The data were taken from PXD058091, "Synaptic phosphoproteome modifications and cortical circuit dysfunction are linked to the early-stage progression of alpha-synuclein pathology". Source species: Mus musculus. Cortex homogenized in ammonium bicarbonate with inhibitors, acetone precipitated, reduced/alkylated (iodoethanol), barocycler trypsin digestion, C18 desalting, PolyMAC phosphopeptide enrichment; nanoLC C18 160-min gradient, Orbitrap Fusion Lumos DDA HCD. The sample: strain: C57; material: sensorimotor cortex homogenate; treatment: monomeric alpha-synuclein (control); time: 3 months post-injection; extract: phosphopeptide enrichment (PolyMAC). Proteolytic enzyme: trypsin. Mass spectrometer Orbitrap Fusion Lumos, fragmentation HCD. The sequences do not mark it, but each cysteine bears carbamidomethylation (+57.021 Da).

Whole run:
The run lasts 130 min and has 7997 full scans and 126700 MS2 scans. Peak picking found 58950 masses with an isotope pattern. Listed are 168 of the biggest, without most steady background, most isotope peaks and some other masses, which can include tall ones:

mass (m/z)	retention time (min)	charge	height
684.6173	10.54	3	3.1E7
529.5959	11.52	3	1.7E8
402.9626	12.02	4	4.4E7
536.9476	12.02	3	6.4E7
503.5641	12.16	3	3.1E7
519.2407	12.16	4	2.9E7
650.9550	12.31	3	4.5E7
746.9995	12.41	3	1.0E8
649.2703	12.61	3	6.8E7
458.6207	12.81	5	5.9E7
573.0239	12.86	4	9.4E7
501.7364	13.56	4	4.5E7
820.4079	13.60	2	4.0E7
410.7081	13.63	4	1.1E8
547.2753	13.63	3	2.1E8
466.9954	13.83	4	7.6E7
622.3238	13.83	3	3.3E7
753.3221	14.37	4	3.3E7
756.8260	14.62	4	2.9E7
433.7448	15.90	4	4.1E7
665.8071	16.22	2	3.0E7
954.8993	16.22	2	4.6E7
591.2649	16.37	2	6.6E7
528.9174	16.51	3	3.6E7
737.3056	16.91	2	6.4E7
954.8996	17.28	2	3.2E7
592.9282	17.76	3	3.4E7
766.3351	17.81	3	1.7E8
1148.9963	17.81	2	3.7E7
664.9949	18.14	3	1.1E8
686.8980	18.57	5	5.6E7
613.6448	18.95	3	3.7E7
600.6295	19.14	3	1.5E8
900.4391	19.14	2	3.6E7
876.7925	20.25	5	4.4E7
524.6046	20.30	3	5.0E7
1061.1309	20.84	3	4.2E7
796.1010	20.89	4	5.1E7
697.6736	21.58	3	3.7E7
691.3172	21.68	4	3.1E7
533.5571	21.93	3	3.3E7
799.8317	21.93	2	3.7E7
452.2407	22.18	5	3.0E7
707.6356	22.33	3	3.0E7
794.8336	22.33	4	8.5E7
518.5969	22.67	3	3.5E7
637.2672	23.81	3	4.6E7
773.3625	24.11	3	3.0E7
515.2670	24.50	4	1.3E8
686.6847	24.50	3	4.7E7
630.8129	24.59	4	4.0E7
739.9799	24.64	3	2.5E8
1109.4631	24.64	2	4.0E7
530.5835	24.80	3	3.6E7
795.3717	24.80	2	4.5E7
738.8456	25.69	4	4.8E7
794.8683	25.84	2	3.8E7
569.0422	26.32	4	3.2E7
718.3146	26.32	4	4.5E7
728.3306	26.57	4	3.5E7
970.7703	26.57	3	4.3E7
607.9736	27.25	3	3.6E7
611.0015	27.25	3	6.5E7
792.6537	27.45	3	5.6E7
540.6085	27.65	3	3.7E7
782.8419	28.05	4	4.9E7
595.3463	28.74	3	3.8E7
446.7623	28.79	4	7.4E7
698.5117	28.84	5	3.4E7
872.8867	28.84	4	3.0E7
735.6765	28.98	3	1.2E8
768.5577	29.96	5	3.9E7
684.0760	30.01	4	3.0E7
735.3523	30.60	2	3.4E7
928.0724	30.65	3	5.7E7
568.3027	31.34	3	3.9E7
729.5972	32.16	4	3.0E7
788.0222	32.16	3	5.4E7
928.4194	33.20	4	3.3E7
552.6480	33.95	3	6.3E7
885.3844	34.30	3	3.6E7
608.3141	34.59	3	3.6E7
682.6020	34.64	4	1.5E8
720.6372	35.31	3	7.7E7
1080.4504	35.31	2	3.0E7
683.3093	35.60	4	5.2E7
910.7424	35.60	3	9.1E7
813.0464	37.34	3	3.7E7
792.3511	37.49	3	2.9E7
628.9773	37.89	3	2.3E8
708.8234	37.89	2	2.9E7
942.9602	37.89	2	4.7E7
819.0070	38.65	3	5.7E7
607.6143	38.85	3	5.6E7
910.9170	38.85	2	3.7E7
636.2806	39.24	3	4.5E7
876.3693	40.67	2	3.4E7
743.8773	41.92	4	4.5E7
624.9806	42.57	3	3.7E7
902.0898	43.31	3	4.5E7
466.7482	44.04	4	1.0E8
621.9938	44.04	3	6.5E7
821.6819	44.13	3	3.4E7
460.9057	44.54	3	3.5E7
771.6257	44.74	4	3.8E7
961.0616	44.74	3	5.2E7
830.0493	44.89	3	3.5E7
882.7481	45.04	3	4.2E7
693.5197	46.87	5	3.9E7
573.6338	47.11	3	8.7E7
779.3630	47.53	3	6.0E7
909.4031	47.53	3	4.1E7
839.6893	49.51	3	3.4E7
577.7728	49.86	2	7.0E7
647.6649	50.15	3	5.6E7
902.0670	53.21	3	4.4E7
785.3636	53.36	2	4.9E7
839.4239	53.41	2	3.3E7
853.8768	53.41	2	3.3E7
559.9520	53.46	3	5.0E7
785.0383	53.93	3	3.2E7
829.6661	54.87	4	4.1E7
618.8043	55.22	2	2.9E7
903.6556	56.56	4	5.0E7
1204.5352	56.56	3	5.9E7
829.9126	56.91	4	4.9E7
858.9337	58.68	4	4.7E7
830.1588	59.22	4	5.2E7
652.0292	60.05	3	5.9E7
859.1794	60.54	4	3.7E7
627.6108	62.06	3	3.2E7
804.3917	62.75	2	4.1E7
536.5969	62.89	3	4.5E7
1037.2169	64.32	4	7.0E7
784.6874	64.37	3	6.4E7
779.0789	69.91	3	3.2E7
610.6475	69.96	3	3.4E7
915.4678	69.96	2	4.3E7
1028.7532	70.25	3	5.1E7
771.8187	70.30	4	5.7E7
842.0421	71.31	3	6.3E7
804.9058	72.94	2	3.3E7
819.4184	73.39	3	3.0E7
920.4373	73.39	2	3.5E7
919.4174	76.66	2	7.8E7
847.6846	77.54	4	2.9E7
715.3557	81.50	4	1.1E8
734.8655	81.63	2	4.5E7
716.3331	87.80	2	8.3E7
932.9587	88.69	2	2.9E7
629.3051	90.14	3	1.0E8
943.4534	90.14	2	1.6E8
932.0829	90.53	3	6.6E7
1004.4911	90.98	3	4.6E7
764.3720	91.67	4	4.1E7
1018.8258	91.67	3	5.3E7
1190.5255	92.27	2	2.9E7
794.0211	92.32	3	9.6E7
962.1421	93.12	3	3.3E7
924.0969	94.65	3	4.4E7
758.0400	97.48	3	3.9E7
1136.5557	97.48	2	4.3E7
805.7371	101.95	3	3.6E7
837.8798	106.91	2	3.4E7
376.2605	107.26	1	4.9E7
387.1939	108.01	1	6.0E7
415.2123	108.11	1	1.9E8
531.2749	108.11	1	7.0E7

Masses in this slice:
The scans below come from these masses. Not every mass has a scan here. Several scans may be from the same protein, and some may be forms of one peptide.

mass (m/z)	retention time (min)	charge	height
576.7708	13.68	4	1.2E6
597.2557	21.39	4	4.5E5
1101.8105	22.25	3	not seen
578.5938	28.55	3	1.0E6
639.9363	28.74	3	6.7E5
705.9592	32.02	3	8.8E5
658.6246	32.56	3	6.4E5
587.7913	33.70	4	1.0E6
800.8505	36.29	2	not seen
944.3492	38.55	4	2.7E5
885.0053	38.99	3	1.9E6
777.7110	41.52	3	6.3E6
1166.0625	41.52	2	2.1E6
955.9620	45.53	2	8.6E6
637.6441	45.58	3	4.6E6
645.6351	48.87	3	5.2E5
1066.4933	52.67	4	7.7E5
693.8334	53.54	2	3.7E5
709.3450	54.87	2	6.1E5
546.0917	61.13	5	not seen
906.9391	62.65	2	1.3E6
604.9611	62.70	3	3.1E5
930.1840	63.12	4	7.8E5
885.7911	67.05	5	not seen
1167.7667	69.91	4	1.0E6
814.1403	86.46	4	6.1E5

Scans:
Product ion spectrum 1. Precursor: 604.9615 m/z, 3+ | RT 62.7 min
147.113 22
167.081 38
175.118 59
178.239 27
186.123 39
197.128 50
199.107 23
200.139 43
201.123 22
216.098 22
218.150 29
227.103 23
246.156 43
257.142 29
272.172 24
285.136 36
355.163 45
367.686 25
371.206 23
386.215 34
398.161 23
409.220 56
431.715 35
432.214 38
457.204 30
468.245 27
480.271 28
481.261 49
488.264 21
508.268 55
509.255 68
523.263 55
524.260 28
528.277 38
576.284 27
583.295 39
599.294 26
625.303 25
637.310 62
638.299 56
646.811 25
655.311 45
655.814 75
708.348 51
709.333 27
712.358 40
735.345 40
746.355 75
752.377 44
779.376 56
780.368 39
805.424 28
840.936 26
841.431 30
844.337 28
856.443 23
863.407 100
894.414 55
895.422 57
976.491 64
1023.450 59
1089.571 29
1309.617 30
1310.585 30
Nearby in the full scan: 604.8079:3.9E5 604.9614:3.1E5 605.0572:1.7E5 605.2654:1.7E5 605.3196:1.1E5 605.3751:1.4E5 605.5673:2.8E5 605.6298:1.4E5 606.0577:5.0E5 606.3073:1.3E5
Fragment annotation: 175.118: y(1), 216.098: b(2), 386.215: y(3), 528.277: b(5), 583.295: y(5)-H3PO4, 746.355: y(6)-H3PO4, 844.337: y(6)
Candidate sequences: {"TNQAILSQLYQS[+79.9663]PNR": "90%"}
From: ELAV-like protein 2 (Elavl2, Q60899)
Looks chimeric with: QLFHPEQLITGKEDAANNYAR, charge 4, m/z 604.56; its peaks: 246.156: y(2), 409.220: y(3), 523.263: y(4), 752.377: b(6), 779.376: y(7), 1023.450: y(9), 1309.617: y(12)

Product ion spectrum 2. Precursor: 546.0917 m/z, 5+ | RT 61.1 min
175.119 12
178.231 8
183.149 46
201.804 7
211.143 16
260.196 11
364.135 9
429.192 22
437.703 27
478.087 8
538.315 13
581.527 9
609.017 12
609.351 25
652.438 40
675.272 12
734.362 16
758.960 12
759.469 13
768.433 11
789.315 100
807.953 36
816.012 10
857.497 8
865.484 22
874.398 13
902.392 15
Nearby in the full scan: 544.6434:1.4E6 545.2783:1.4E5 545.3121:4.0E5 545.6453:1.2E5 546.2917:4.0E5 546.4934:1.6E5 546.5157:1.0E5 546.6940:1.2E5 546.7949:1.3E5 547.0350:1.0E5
Fragment annotation: 183.149: LP-CO internal, 211.143: LP internal, 260.196: y(2), 609.017: y(16)^3, 652.438: y(6), 675.272: b(6), 758.960: y(14)-H3PO4^2, 789.315: b(7), 807.953: y(14)^2, 874.398: a(8), 902.392: b(8)
Candidate sequences: {"SSNRDDNLPLTEAVRPKT[+79.9663]PPVVIK": "85%", "SSNRDDNLPLT[+79.9663]EAVRPKTPPVVIK": "5%"}
The fragments leave the site open.
From: Synapse-associated protein 1 (Syap1, Q9D5V6)

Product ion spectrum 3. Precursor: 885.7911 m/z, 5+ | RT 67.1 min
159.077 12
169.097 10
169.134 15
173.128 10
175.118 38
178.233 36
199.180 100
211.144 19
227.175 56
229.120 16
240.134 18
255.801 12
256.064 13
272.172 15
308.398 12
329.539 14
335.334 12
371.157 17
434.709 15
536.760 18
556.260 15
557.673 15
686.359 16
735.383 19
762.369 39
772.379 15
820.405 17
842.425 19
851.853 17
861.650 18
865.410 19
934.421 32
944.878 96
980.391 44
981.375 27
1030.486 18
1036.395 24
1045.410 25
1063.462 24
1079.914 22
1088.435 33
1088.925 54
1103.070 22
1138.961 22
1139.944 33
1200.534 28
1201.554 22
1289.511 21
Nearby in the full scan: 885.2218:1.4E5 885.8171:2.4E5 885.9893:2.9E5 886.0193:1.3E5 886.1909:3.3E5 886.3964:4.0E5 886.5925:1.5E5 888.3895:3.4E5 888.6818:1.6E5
Fragment annotation: 175.118: y(1), 199.180: a(2), 211.144: PL internal, 227.175: b(2), 229.120: LD internal, 762.369: y(6), 851.853: y(14)^2, 934.421: y(8), 944.878: y(16)^2, 980.391: y(17)^2, 1036.395: y(18)-NH3^2, 1063.462: y(9), 1079.914: y(19)-NH3^2, 1088.435: y(19)^2, 1138.961: y(20)^2, 1200.534: y(10)
Candidate sequences: {"LILDVEKTPT[+79.9663]PLMANDSTETSEAGEEEEDHEGDSENKER": "40%", "LILDVEKT[+79.9663]PTPLMANDSTETSEAGEEEEDHEGDSENKER": "35%", "LILDVEKTPTPLMANDS[+79.9663]TETSEAGEEEEDHEGDSENKER": "10%", "something else": "15%"}
The fragments leave the site open.
From: Synaptic vesicle membrane protein VAT-1 homolog-like (Vat1l, Q80TB8)

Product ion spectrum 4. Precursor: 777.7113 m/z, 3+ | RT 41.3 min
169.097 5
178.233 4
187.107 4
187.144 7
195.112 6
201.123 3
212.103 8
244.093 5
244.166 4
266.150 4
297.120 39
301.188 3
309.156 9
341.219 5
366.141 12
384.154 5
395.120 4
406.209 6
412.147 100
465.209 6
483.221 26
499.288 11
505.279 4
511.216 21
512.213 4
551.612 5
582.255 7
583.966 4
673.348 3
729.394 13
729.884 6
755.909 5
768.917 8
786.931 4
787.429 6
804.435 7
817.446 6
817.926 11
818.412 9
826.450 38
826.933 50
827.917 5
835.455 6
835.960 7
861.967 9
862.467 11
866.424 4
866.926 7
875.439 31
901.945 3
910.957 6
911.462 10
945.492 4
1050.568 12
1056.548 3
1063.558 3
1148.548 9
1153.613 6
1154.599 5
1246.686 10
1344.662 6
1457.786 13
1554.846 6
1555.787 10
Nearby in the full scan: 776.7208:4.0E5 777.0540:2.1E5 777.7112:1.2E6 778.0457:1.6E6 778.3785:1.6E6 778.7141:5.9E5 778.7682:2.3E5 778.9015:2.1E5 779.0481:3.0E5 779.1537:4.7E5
Fragment annotation: 169.097: AP internal, 195.112: PP internal, 212.103: PN internal, 244.093: QD internal, 244.166: y(2), 266.150: APP internal, 297.120: b(3), 301.188: y(3), 309.156: PPN internal, 384.154: a(4), 395.120: b(4)-NH3, 406.209: PPPN internal, 412.147: b(4), 483.221: a(5), 499.288: y(5), 505.279: PPNPV internal, 511.216: b(5), 582.255: b(6), 729.394: y(14)-H3PO4^2, 826.450: y(16)-H3PO4^2, 861.967: y(17)-H3PO4^2, 862.467: y(17)-H3PO4^2 isotope, 866.926: y(16)-NH3^2, 875.439: y(16)^2, 901.945: y(17)-H2O^2, 910.957: y(17)^2, 911.462: y(17)^2 isotope, 1050.568: y(10)-H3PO4, 1148.548: y(10), 1246.686: y(12)-H3PO4, 1344.662: y(12), 1457.786: y(14)-H3PO4, 1554.846: y(15)-H3PO4
Candidate sequences: {"[-17.0265]-QGQDVAPPPNPVPQRTS[+79.9663]PTGPK": "90%", "[-17.0265]-QGQDVAPPPNPVPQRT[+79.9663]SPTGPK": "5%"}
The fragments leave the site open.
From: Microtubule-associated protein RP/EB family member 3 (Mapre3, D3Z6G3)

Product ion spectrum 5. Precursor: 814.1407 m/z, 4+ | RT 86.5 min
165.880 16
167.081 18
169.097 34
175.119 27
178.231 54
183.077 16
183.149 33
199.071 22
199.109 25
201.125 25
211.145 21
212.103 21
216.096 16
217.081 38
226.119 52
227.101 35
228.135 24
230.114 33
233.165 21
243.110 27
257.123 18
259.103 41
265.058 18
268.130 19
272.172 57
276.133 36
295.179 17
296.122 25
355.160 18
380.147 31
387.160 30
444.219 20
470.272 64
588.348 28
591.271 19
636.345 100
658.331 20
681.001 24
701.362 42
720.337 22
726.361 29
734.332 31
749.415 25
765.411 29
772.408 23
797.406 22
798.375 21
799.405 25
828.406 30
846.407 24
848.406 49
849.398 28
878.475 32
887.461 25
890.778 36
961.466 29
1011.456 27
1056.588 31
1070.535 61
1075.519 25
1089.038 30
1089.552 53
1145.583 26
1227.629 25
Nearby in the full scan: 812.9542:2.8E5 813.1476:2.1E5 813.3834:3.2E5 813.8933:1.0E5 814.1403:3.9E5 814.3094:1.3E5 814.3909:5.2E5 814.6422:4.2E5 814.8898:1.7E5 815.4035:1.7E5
Fragment annotation: 175.119: y(1), 259.103: b(3), 272.172: y(2), 380.147: SEY internal, 387.160: b(4), 470.272: y(4), 636.345: y(6)-H3PO4, 734.332: y(6), 878.475: y(8)-H3PO4, 1075.519: y(9), 1145.583: y(20)-H3PO4^2
Candidate sequences: {"SGNQVSEYISNTFLDKQHEVEIPS[+79.9663]PTPR selected as M+1": "75%", "SGNQVSEYISN[+0.9840]TFLDKQHEVEIPS[+79.9663]PTPR": "10%", "something else": "15%"}
The extra dalton could be deamidation or an isotope peak.
From: 3',5'-cyclic-AMP phosphodiesterase 4A (Pde4a, O89084)

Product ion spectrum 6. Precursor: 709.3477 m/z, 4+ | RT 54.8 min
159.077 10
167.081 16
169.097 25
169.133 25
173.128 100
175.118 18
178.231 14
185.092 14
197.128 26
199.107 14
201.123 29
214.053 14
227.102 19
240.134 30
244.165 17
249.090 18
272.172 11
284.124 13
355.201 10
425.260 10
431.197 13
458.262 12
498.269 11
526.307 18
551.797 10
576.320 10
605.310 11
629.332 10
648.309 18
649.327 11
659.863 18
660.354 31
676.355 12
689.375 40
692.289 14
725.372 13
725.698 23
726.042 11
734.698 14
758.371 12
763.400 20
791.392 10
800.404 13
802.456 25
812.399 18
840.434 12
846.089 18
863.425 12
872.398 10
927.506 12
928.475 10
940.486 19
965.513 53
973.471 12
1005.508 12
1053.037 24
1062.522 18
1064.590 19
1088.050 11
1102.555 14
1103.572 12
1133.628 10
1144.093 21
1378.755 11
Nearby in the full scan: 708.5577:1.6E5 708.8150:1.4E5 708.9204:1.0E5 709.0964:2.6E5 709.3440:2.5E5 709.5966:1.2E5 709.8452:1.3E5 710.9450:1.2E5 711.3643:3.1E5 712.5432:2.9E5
Fragment annotation: 173.128: a(2), 175.118: y(1), 201.123: b(2), 425.260: y(3), 431.197: b(4)-H2O, 526.307: y(4), 689.375: y(5), 802.456: y(6), 965.513: y(7), 1053.037: y(17)^2, 1064.590: y(8), 1144.093: y(19)-H3PO4^2, 1378.755: y(11)
Candidate sequences: {"TVTM[+15.9949]IS[+79.9663]PEDEQKGEKVYLYTHLR selected as M+1": "90%", "TVT[+79.9663]M[+15.9949]ISPEDEQKGEKVYLYTHLR selected as M+1": "5%"}
The fragments leave the site open.
From: Uncharacterized protein KIAA0513 (Kiaa0513, Q8R0A7)

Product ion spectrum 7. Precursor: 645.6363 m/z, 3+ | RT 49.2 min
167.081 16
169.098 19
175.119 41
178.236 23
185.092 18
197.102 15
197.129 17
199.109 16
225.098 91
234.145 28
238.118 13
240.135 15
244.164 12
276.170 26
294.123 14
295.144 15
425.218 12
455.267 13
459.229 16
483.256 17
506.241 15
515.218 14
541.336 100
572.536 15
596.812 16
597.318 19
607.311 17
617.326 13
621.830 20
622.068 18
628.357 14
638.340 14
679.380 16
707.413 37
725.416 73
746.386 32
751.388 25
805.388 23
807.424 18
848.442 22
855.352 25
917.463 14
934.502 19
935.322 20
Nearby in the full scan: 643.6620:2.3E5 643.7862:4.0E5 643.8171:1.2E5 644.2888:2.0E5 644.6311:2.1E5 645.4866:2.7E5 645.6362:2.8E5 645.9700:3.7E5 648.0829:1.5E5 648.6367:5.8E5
Fragment annotation: 197.102: a(2), 225.098: b(2), 234.145: y(2), 294.123: b(3)-H2O, 541.336: y(5), 707.413: y(7)-H3PO4, 805.388: y(7), 855.352: b(8)
Candidate sequences: {"SHSEEGLDFKPS[+79.9663]PPLSK": "75%", "SHS[+79.9663]EEGLDFKPSPPLSK": "15%"}
The fragments leave the site open.
From: Calmin (Clmn, Q8C5W0)

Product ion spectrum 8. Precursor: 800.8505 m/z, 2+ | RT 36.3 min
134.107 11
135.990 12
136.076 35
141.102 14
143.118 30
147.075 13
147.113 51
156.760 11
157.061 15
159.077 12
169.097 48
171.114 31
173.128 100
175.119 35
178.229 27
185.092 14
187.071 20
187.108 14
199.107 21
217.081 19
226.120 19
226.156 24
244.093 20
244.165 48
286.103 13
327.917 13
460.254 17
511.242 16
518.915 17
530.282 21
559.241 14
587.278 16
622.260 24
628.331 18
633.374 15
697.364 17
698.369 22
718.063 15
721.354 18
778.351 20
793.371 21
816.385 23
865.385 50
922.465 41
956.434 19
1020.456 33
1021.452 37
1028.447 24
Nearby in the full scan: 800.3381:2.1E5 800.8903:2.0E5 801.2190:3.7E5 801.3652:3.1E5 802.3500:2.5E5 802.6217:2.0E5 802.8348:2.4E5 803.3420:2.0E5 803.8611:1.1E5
Fragment annotation: 136.076: Y immonium, 143.118: a(2), 171.114: b(2), 175.119: y(1), 622.260: y(5), 778.351: y(7), 865.385: y(8), 1028.447: y(9)
Candidate sequences: {"GLGEDTYSGVTDCAR": "90%"}
From: Mitochondrial glutamate carrier 2 (Slc25a18, Q9DB41)

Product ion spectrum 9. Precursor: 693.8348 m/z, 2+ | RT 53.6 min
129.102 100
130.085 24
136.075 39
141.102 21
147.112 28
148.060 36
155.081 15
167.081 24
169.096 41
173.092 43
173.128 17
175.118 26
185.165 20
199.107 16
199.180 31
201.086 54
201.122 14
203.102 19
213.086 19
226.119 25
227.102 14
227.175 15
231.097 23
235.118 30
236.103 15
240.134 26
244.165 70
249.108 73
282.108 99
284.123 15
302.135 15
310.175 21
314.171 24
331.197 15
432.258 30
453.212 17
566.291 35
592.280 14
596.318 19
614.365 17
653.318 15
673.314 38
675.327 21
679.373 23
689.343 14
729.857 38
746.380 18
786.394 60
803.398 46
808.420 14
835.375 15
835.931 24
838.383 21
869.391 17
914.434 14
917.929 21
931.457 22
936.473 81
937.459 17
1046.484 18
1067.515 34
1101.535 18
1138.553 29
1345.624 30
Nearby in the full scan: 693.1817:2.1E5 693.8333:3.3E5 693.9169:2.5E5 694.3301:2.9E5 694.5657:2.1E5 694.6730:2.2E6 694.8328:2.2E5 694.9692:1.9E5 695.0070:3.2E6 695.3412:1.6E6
Fragment annotation: 148.060: y(1), 199.180: a(2), 227.175: b(2), 231.097: y(2)-H2O, 249.108: y(2), 302.135: y(3)-H2O, 566.291: b(5), 679.373: b(6), 808.420: b(7), 936.473: b(8), 1067.515: b(9), 1138.553: b(10)
Candidate sequences: {"LLSDHIEQMATE": "99%"}
From: Uncharacterized protein KIAA0513 (Kiaa0513, Q8R0A7)

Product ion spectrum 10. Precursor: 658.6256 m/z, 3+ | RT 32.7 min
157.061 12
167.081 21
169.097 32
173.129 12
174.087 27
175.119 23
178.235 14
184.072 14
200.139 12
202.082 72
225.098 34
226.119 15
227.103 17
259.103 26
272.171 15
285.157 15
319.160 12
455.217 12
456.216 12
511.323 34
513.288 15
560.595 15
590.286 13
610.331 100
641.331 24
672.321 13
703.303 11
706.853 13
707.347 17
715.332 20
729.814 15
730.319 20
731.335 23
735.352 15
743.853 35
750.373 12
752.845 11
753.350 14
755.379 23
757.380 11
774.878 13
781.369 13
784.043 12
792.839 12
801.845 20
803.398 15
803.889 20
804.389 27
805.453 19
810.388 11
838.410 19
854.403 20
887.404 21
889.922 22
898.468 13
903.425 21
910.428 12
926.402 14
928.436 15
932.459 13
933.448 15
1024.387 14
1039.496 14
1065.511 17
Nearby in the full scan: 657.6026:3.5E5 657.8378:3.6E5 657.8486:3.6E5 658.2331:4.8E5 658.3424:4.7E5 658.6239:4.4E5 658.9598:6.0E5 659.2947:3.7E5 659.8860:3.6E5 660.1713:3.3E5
Fragment annotation: 174.087: a(2), 175.119: y(1), 184.072: b(2)-H2O, 202.082: b(2), 259.103: b(3), 610.331: y(6), 729.814: y(13)^2, 730.319: y(13)^2 isotope, 752.845: y(15)-H3PO4^2, 753.350: y(15)-H3PO4^2 isotope, 792.839: y(15)-H2O^2, 801.845: y(15)^2, 926.402: y(9)-H3PO4, 932.459: b(10)-H2O, 933.448: b(10)-NH3, 1024.387: y(9), 1039.496: y(10)-H3PO4
Candidate sequences: {"NSGLGSPSHLCSS[+79.9663]PPGPSR": "90%", "NSGLGSPSHLCS[+79.9663]SPPGPSR": "10%"}
The fragments leave the site open.
From: RING finger protein unkempt homolog (Unk, Q8BL48)

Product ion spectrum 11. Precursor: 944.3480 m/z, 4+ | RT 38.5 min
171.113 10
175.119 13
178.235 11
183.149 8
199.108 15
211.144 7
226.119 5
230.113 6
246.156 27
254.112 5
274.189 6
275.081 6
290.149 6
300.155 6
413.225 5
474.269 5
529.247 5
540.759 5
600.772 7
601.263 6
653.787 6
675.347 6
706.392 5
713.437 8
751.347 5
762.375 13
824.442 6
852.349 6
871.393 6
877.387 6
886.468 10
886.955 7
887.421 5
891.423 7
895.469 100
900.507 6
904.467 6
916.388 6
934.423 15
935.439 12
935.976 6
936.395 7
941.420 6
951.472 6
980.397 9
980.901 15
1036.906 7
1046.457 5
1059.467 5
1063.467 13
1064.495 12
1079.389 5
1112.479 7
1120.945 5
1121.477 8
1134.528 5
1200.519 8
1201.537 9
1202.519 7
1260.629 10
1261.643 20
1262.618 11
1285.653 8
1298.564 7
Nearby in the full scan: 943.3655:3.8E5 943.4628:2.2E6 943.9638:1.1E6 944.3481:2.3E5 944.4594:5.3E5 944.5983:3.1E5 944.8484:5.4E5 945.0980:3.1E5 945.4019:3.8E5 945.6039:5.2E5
Fragment annotation: 171.113: a(2), 175.119: y(1), 199.108: b(2), 300.155: b(3), 413.225: PLMA internal, 600.772: y(10)^2, 675.347: y(5), 762.375: y(6), 877.387: y(7), 934.423: y(8), 980.397: y(17)^2, 980.901: y(17)^2 isotope, 1046.457: y(9)-NH3, 1063.467: y(9), 1200.519: y(10)
Candidate sequences: {"TPTPLMANDS[+79.9663]TET[+79.9663]S[+79.9663]EAGEEEEDHEGDSENKER": "20%", "TPTPLMANDS[+79.9663]T[+79.9663]ETS[+79.9663]EAGEEEEDHEGDSENKER": "20%", "TPTPLMANDS[+79.9663]T[+79.9663]ET[+79.9663]SEAGEEEEDHEGDSENKER": "10%", "TPTPLMANDST[+79.9663]ET[+79.9663]S[+79.9663]EAGEEEEDHEGDSENKER": "10%", "something else": "40%"}
The fragments leave the site open.
From: Synaptic vesicle membrane protein VAT-1 homolog-like (Vat1l, Q80TB8), if the peptide is right

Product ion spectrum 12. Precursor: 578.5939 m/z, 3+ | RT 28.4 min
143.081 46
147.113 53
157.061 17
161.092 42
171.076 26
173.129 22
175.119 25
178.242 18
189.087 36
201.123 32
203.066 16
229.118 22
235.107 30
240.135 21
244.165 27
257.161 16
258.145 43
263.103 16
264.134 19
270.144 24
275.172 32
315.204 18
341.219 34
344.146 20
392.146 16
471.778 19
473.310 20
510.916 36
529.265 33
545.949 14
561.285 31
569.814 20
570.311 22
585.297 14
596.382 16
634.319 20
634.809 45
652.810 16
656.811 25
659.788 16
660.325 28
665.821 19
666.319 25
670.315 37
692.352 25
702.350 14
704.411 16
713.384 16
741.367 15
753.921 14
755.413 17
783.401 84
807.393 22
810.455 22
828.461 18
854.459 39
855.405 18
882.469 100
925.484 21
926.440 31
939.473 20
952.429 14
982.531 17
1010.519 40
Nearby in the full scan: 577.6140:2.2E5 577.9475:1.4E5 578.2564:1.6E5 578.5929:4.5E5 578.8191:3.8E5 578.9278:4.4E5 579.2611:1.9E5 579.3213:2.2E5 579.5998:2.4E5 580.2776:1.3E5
Fragment annotation: 147.113: y(1), 161.092: a(2), 171.076: b(2)-H2O, 189.087: b(2), 270.144: b(3)-H2O, 473.310: y(4), 741.367: y(6), 828.461: y(8)-H3PO4, 855.405: y(7), 926.440: y(8)
Candidate sequences: {"STVEDFEANTS[+79.9663]PTKK": "80%", "STVEDFEANT[+79.9663]SPTKK": "10%"}
The fragments leave the site open.
From: Protein FAM171B (Fam171b, Q14CH0)

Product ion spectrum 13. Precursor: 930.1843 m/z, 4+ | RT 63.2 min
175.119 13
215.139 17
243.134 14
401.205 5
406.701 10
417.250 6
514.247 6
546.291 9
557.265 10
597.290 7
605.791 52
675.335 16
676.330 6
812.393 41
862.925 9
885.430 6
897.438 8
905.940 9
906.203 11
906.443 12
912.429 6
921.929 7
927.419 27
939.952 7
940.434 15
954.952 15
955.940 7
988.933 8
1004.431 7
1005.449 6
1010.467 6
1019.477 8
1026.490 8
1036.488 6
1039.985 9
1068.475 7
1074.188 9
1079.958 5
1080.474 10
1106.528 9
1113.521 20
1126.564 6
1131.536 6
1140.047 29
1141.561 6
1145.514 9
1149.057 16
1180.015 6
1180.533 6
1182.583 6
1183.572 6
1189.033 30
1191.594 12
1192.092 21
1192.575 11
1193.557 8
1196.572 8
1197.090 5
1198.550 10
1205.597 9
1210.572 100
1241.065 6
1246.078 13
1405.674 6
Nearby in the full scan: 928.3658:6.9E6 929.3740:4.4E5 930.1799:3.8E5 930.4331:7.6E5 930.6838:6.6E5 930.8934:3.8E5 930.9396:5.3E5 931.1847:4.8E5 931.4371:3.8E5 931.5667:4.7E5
Fragment annotation: 175.119: y(1), 215.139: a(2), 243.134: b(2), 401.205: b(4), 406.701: y(6)^2, 417.250: y(3), 546.291: y(4), 557.265: y(9)^2, 605.791: y(10)^2, 675.335: y(5), 812.393: y(6), 862.925: b(16)^2, 885.430: b(8), 897.438: b(17)-H3PO4^2, 927.419: y(7), 954.952: b(18)-H3PO4^2, 988.933: y(17)-NH3^2, 1026.490: y(8), 1113.521: y(9), 1145.514: b(21)-H2O^2, 1149.057: b(22)-H3PO4^2, 1189.033: b(22)-H2O^2, 1192.575: y(10)-H2O, 1193.557: y(10)-NH3, 1198.550: b(11), 1205.597: b(23)-H3PO4^2, 1210.572: y(10), 1246.078: b(23)-NH3^2
Candidate sequences: {"LEGTPACRPSEAALRDS[+79.9663]DTSISIPSVDHEELER": "70%", "LEGTPACRPSEAALRDSDTS[+79.9663]ISIPSVDHEELER": "10%", "LEGTPACRPSEAALRDSDTSIS[+79.9663]IPSVDHEELER": "5%", "LEGTPACRPS[+79.9663]EAALRDSDTSISIPSVDHEELER": "5%"}
The fragments leave the site open.
From: Isoform 12 of Potassium voltage-gated channel subfamily KQT member 2 (Kcnq2, Q9Z351-12) (or a close relative)

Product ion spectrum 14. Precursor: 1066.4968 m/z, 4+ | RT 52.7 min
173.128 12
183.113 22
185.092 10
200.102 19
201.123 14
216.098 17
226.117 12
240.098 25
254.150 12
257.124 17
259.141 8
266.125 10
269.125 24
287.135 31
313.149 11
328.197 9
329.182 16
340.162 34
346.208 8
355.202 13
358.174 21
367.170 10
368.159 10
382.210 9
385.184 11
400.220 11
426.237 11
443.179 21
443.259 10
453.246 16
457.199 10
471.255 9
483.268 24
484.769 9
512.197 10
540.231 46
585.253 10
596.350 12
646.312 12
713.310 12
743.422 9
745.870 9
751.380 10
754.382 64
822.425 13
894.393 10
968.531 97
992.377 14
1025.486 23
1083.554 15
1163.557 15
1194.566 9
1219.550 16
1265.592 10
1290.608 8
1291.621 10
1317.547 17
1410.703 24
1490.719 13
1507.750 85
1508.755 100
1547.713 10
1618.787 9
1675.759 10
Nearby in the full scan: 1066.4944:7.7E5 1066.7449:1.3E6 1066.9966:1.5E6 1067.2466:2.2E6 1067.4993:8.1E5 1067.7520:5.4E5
Fragment annotation: 173.128: a(2), 183.113: b(2)-H2O, 185.092: PS internal, 200.102: QA internal, 201.123: b(2), 216.098: SAG internal, 226.117: QP internal, 254.150: b(3)-H2O, 257.124: QQ internal, 266.125: HQ internal, 287.135: SAGA internal, 328.197: y(3)-H2O, 329.182: b(4), 346.208: y(3), 382.210: b(5)-H2O, 385.184: QQQ internal, 400.220: b(5), 443.179: PSEE internal, 443.259: a(6), 453.246: b(6)-H2O, 471.255: b(6), 483.268: y(4), 484.769: y(8)^2, 540.231: PPTED internal, 585.253: PTEEQ internal, 596.350: y(5), 713.310: PTEEQQ internal, 743.422: y(6), 745.870: y(13)-NH3^2, 754.382: y(13)^2, 894.393: b(17)^2, 968.531: y(8), 1083.554: y(9), 1265.592: b(24)-H3PO4^2, 1410.703: y(12), 1490.719: y(13)-NH3, 1507.750: y(13), 1508.755: y(13) isotope, 1618.787: y(14)-NH3, 1675.759: y(28)^2
Candidate sequences: {"LSAGAAPSEES[+79.9663]PERPVEPTEEQQQQPPTEDPQFLHQAK": "80%", "LSAGAAPS[+79.9663]EESPERPVEPTEEQQQQPPTEDPQFLHQAK": "5%", "something else": "15%"}
The fragments leave the site open.
From: Synapse-associated protein 1 (Syap1, Q9D5V6)

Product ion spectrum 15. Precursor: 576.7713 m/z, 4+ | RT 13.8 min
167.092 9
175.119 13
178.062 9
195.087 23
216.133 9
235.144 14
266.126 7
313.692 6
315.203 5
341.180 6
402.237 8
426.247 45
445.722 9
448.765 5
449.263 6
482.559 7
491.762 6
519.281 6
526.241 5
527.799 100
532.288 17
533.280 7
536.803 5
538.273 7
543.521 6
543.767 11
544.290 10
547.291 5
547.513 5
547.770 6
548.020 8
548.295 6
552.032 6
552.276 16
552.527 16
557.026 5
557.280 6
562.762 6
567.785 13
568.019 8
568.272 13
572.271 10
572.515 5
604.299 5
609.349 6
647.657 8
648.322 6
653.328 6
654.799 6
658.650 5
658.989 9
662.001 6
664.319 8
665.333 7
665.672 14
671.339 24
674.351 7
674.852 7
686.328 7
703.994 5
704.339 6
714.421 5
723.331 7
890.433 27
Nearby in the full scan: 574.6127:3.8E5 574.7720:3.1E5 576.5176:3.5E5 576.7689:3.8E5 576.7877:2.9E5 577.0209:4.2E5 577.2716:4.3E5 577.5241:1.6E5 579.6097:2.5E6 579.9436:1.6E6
Fragment annotation: 167.092: a(2), 175.119: y(1), 195.087: b(2), 266.126: b(3), 313.692: y(5)^2, 426.247: y(8)^2, 445.722: b(9)^2, 532.288: y(10)^2, 552.276: parent-H3PO4^4, 552.527: parent-H3PO4^4 isotope, 572.271: parent-H2O^4, 572.515: parent-NH3^4, 609.349: y(5)-NH3, 664.319: b(7), 703.994: y(20)^3, 890.433: b(9)
Candidate sequences: {"GHAGGQRPEPSS[+79.9663]PDGPAPPTRR": "70%", "GHAGGQRPEPS[+79.9663]SPDGPAPPTRR": "15%"}
The fragments leave the site open.
From: GTP-binding protein REM 2 (Rem2, Q8VEL9)

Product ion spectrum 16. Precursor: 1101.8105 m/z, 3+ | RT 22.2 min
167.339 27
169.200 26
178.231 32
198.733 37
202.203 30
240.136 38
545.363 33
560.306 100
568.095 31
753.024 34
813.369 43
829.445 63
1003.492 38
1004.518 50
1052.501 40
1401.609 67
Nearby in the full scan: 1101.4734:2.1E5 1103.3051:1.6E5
Fragment annotation: 560.306: y(6), 813.369: b(17)-H2O^2, 829.445: y(9), 1003.492: b(11), 1401.609: b(15)-H2O
Candidate sequences: {"AASPTRSSSSASQSNHSCTSMPSS[+79.9663]PATPASGTK selected as M+1": "10%", "AAS[+79.9663]PTRSSSSASQSNHSCTSMPSSPATPASGTK selected as M+1": "10%", "AASPTRSSSSASQSNHS[+79.9663]CTSMPSSPATPASGTK selected as M+1": "5%", "something else": "75%"}
The fragments leave the site open.
From: Microtubule-actin cross-linking factor 1, isoforms 1/2/3/4 (Macf1, Q9QXZ0), if the peptide is right

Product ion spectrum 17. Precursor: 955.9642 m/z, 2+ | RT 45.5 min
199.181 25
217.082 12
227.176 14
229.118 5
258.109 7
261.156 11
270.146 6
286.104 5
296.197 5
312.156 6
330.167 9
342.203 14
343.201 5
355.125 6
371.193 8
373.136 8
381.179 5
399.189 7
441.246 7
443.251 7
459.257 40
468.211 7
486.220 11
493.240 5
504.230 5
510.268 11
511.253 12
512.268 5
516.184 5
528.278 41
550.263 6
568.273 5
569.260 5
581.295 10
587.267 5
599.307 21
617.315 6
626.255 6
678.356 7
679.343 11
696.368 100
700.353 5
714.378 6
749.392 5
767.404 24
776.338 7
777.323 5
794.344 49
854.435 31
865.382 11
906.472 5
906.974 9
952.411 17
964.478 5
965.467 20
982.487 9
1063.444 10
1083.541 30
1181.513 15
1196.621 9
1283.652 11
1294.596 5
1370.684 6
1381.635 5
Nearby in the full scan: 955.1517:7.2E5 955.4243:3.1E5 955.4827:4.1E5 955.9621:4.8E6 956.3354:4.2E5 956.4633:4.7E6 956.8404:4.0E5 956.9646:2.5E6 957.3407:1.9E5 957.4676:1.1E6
Fragment annotation: 199.181: a(2), 217.082: DT internal, 227.176: b(2), 229.118: LD internal, 261.156: y(2), 312.156: LDT-H2O internal, 330.167: LDT internal, 342.203: b(3), 343.201: LTQ internal, 441.246: y(4)-H2O, 443.251: b(4), 459.257: y(4), 512.268: b(5)-H2O, 528.278: y(5)-H3PO4, 599.307: b(6)-H2O, 617.315: b(6), 626.255: y(5), 696.368: y(7)-H3PO4, 767.404: y(8)-H3PO4, 776.338: y(7)-H2O, 777.323: y(7)-NH3, 794.344: y(7), 854.435: y(9)-H3PO4, 865.382: y(8), 906.974: parent-H3PO4^2, 952.411: y(9), 982.487: y(10)-H3PO4, 1063.444: y(10)-NH3, 1083.541: y(11)-H3PO4, 1181.513: y(11), 1196.621: b(12)-H2O, 1283.652: y(13)-H3PO4, 1294.596: y(12), 1370.684: y(14)-H3PO4, 1381.635: y(13)
Candidate sequences: {"ILDTSSLTQSAPAS[+79.9663]PTNK": "98%"}
From: Regulatory-associated protein of mTOR (Rptor, Q8K4Q0)

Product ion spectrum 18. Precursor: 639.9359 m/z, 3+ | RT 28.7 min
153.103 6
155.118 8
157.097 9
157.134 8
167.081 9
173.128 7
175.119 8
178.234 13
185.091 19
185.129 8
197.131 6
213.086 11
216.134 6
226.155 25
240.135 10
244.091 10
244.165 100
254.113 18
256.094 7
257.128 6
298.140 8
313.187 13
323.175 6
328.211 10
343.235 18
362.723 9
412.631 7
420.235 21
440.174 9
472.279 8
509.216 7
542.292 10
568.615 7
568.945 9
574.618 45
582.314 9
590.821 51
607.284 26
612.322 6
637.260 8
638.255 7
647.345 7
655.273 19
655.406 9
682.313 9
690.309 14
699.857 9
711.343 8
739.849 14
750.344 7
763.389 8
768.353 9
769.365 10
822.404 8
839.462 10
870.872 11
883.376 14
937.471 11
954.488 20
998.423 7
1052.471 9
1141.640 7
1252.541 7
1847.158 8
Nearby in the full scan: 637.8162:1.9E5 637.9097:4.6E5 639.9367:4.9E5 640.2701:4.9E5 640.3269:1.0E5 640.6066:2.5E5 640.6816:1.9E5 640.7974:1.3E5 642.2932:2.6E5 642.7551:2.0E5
Fragment annotation: 157.097: PS-CO internal, 167.081: b(2)-H3PO4, 185.091: PS internal, 216.134: SK internal, 226.155: y(2)-H2O, 244.091: DQ internal, 244.165: y(2), 254.113: b(3)-H3PO4, 313.187: PSK internal, 328.211: y(6)^2, 343.235: y(3), 362.723: y(7)-H3PO4^2, 420.235: y(8)-H3PO4^2, 440.174: b(5)-H3PO4, 607.284: parent-H3PO4^3, 655.273: b(7)-H3PO4, 655.406: y(6), 682.313: y(12)-NH3^2, 768.353: b(8)-H3PO4, 822.404: y(7), 839.462: y(8)-H3PO4, 883.376: b(9)-H3PO4, 954.488: y(9)-H3PO4, 998.423: b(10)-H3PO4, 1052.471: y(9)
Candidate sequences: {"S[+79.9663]PSADQSLDDS[+79.9663]PSKVPK": "55%", "SPS[+79.9663]ADQSLDDS[+79.9663]PSKVPK": "20%", "SPSADQS[+79.9663]LDDS[+79.9663]PSKVPK": "20%"}
The fragments leave the site open.
From: Isoform 12 of Potassium voltage-gated channel subfamily KQT member 2 (Kcnq2, Q9Z351-12) (or a close relative)

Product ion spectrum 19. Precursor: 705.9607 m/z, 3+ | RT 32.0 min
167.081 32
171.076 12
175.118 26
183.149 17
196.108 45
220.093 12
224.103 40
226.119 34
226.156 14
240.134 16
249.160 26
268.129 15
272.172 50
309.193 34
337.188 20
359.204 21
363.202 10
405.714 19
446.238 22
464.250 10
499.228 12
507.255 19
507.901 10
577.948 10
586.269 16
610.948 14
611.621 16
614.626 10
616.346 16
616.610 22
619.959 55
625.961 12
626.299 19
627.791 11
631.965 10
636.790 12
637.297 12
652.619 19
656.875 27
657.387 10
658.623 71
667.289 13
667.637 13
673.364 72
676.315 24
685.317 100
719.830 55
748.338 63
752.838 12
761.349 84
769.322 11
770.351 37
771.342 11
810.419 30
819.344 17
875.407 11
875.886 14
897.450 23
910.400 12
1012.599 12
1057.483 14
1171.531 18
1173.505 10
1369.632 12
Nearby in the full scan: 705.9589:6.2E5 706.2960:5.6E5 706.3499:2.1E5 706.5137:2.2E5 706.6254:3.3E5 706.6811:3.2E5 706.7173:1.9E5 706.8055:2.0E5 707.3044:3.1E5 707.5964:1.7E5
Fragment annotation: 171.076: b(2)-H3PO4, 175.118: y(1), 268.129: b(3)-H3PO4, 337.188: y(7)^2, 359.204: y(3), 405.714: y(8)^2, 446.238: y(4), 586.269: y(11)^2, 616.346: y(6), 616.610: y(17)^3, 627.791: y(12)-H2O^2, 636.790: y(12)^2, 637.297: y(12)^2 isotope, 673.364: y(7), 676.315: y(13)-H2O^2, 685.317: y(13)^2, 719.830: y(14)-H3PO4^2, 770.351: y(15)-H3PO4^2, 810.419: y(8), 819.344: y(15)^2, 875.886: y(16)^2, 897.450: y(9), 1057.483: y(10), 1171.531: y(11), 1369.632: y(13)
Candidate sequences: {"TS[+79.9663]PLTS[+79.9663]PTNCSHGGLSPSR": "90%", "T[+79.9663]SPLTS[+79.9663]PTNCSHGGLSPSR": "10%"}
The fragments leave the site open.
From: CLIP-associating protein 1 (Clasp1, Q80TV8)

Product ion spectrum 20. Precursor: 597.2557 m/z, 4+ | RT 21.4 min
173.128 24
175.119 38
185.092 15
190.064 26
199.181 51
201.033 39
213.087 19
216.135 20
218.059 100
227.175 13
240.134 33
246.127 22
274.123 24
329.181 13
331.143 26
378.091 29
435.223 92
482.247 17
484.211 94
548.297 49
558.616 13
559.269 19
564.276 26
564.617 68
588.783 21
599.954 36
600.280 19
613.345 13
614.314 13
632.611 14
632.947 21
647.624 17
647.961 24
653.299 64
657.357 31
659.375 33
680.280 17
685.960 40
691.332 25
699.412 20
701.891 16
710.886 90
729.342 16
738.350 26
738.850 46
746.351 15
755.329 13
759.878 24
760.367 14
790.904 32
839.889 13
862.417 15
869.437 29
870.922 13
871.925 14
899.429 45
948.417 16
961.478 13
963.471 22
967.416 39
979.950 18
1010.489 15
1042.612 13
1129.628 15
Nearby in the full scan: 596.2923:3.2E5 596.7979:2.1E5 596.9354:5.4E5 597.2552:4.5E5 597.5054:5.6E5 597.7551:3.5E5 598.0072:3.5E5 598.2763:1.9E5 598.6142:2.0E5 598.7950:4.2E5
Fragment annotation: 175.119: y(1), 190.064: a(2), 218.059: b(2), 331.143: b(3), 378.091: CGC internal, 614.314: y(10)^2, 632.611: y(16)^3, 632.947: y(16)^3 isotope, 685.960: y(17)^3, 699.412: y(6)-H3PO4, 710.886: y(13)-H3PO4^2, 759.878: y(13)^2, 790.904: y(14)-H3PO4^2, 839.889: y(14)^2, 870.922: y(15)-H3PO4^2, 899.429: y(16)-H3PO4^2, 948.417: y(16)^2, 1129.628: y(10)-H3PO4
Candidate sequences: {"GCLCGCCPGHSSQKVS[+79.9663]LKDR": "85%", "GCLCGCCPGHSS[+79.9663]QKVSLKDR": "5%", "GCLCGCCPGHS[+79.9663]SQKVSLKDR": "5%"}
The fragments leave the site open.
From: Isoform 12 of Potassium voltage-gated channel subfamily KQT member 2 (Kcnq2, Q9Z351-12)

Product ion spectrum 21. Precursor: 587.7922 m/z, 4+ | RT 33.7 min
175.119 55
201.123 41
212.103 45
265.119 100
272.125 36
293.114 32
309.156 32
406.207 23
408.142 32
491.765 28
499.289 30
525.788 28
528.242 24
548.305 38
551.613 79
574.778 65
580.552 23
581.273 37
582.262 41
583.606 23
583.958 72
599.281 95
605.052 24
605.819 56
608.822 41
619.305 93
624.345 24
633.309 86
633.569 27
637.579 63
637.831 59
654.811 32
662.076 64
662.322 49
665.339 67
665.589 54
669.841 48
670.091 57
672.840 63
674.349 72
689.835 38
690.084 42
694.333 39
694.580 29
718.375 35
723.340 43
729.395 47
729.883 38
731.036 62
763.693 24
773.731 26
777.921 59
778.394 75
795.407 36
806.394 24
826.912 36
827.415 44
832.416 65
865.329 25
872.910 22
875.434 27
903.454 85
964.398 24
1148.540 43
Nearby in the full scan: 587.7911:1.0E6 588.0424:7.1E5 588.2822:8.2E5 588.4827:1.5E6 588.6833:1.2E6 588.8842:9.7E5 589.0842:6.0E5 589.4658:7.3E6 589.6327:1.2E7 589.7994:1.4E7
Compared with scan 4, this peptide measures about 17.03 Da heavier. Recurring here: scan 4's y(5), y(10) and y(16)^2. Shifted by that mass: scan 4's b(5) to 528.242, b(6) to 599.281.
Fragment annotation: 309.156: PPN internal, 406.207: PPPN internal, 499.289: y(5), 525.788: y(10)-H3PO4^2, 528.242: b(5), 551.613: y(15)^3, 574.778: y(10)^2, 581.273: b(6)-H2O, 582.262: b(6)-NH3, 583.958: y(16)^3, 599.281: b(6), 672.840: y(12)^2, 729.395: y(14)-H3PO4^2, 777.921: y(15)-H3PO4^2, 778.394: y(14)^2, 826.912: y(15)^2, 827.415: y(15)^2 isotope, 875.434: y(16)^2, 1148.540: y(10)
Candidate sequences: {"QGQDVAPPPNPVPQRTS[+79.9663]PTGPK": "75%", "QGQDVAPPPNPVPQRT[+79.9663]SPTGPK": "15%"}
The fragments leave the site open.
From: Microtubule-associated protein RP/EB family member 3 (Mapre3, D3Z6G3)

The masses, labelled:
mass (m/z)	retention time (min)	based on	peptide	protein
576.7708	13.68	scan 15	GHAGGQRPEPSS[+79.9663]PDGPAPPTRR (site uncertain)	Rem2
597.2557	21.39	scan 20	GCLCGCCPGHSSQKVS[+79.9663]LKDR (site uncertain)	Kcnq2
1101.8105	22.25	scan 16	AASPTRSSSSASQSNHSCTSMPSS[+79.9663]PATPASGTK selected as M+1 (only a guess)	Macf1, if the peptide is right
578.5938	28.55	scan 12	STVEDFEANTS[+79.9663]PTKK (site uncertain)	Fam171b
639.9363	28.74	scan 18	S[+79.9663]PSADQSLDDS[+79.9663]PSKVPK (site uncertain)	Kcnq2 (or a close relative)
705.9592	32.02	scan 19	TS[+79.9663]PLTS[+79.9663]PTNCSHGGLSPSR (site uncertain)	Clasp1
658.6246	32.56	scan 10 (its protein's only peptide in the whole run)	NSGLGSPSHLCSS[+79.9663]PPGPSR (site uncertain)	Unk (rests on one peptide)
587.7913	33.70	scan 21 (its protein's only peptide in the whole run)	QGQDVAPPPNPVPQRTS[+79.9663]PTGPK (site uncertain)	Mapre3 (rests on one peptide)
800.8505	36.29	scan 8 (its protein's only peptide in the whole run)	GLGEDTYSGVTDCAR	Slc25a18 (rests on one peptide)
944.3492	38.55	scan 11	TPTPLMANDS[+79.9663]TET[+79.9663]S[+79.9663]EAGEEEEDHEGDSENKER (only a guess)	Vat1l, if the peptide is right
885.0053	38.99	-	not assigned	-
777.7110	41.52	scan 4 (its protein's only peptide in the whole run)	[-17.0265]-QGQDVAPPPNPVPQRTS[+79.9663]PTGPK (site uncertain)	Mapre3 (rests on one peptide)
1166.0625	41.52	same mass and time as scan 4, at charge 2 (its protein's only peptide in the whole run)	[-17.0265]-QGQDVAPPPNPVPQRTS[+79.9663]PTGPK (site uncertain)	Mapre3 (rests on one peptide)
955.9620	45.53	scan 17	ILDTSSLTQSAPAS[+79.9663]PTNK	Rptor
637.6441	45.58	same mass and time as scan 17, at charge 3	ILDTSSLTQSAPAS[+79.9663]PTNK	Rptor
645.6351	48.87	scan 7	SHSEEGLDFKPS[+79.9663]PPLSK (site uncertain)	Clmn
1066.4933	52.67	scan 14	LSAGAAPSEES[+79.9663]PERPVEPTEEQQQQPPTEDPQFLHQAK (site uncertain)	Syap1
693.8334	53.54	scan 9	LLSDHIEQMATE	Kiaa0513
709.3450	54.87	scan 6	TVTM[+15.9949]IS[+79.9663]PEDEQKGEKVYLYTHLR selected as M+1 (site uncertain)	Kiaa0513
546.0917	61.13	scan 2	SSNRDDNLPLTEAVRPKT[+79.9663]PPVVIK (site uncertain)	Syap1
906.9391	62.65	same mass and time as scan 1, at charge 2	TNQAILSQLYQS[+79.9663]PNR	Elavl2
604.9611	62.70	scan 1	TNQAILSQLYQS[+79.9663]PNR	Elavl2
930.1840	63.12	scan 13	LEGTPACRPSEAALRDS[+79.9663]DTSISIPSVDHEELER (site uncertain)	Kcnq2 (or a close relative)
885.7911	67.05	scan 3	LILDVEKTPT[+79.9663]PLMANDSTETSEAGEEEEDHEGDSENKER (site uncertain)	Vat1l
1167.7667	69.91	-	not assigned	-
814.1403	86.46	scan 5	SGNQVSEYISNTFLDKQHEVEIPS[+79.9663]PTPR selected as M+1 (uncertain)	Pde4a

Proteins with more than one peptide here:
- Scans 2 and 14: 2 peptides of Synapse-associated protein 1 (Syap1, Q9D5V6). These scans cover residues 32-69 and 245-268 of its 365 residues.
- Scans 6 and 9: 2 peptides of Uncharacterized protein KIAA0513 (Kiaa0513, Q8R0A7). These scans cover residues 270-292 and 396-407 of its 407 residues.
- Scans 13, 18 and 20: 3 peptides of Isoform 12 of Potassium voltage-gated channel subfamily KQT member 2 (Kcnq2, Q9Z351-12). These scans cover residues 423-442, 466-482 and 766-798 of its 870 residues. 2 of the peptides could also come from a close relative.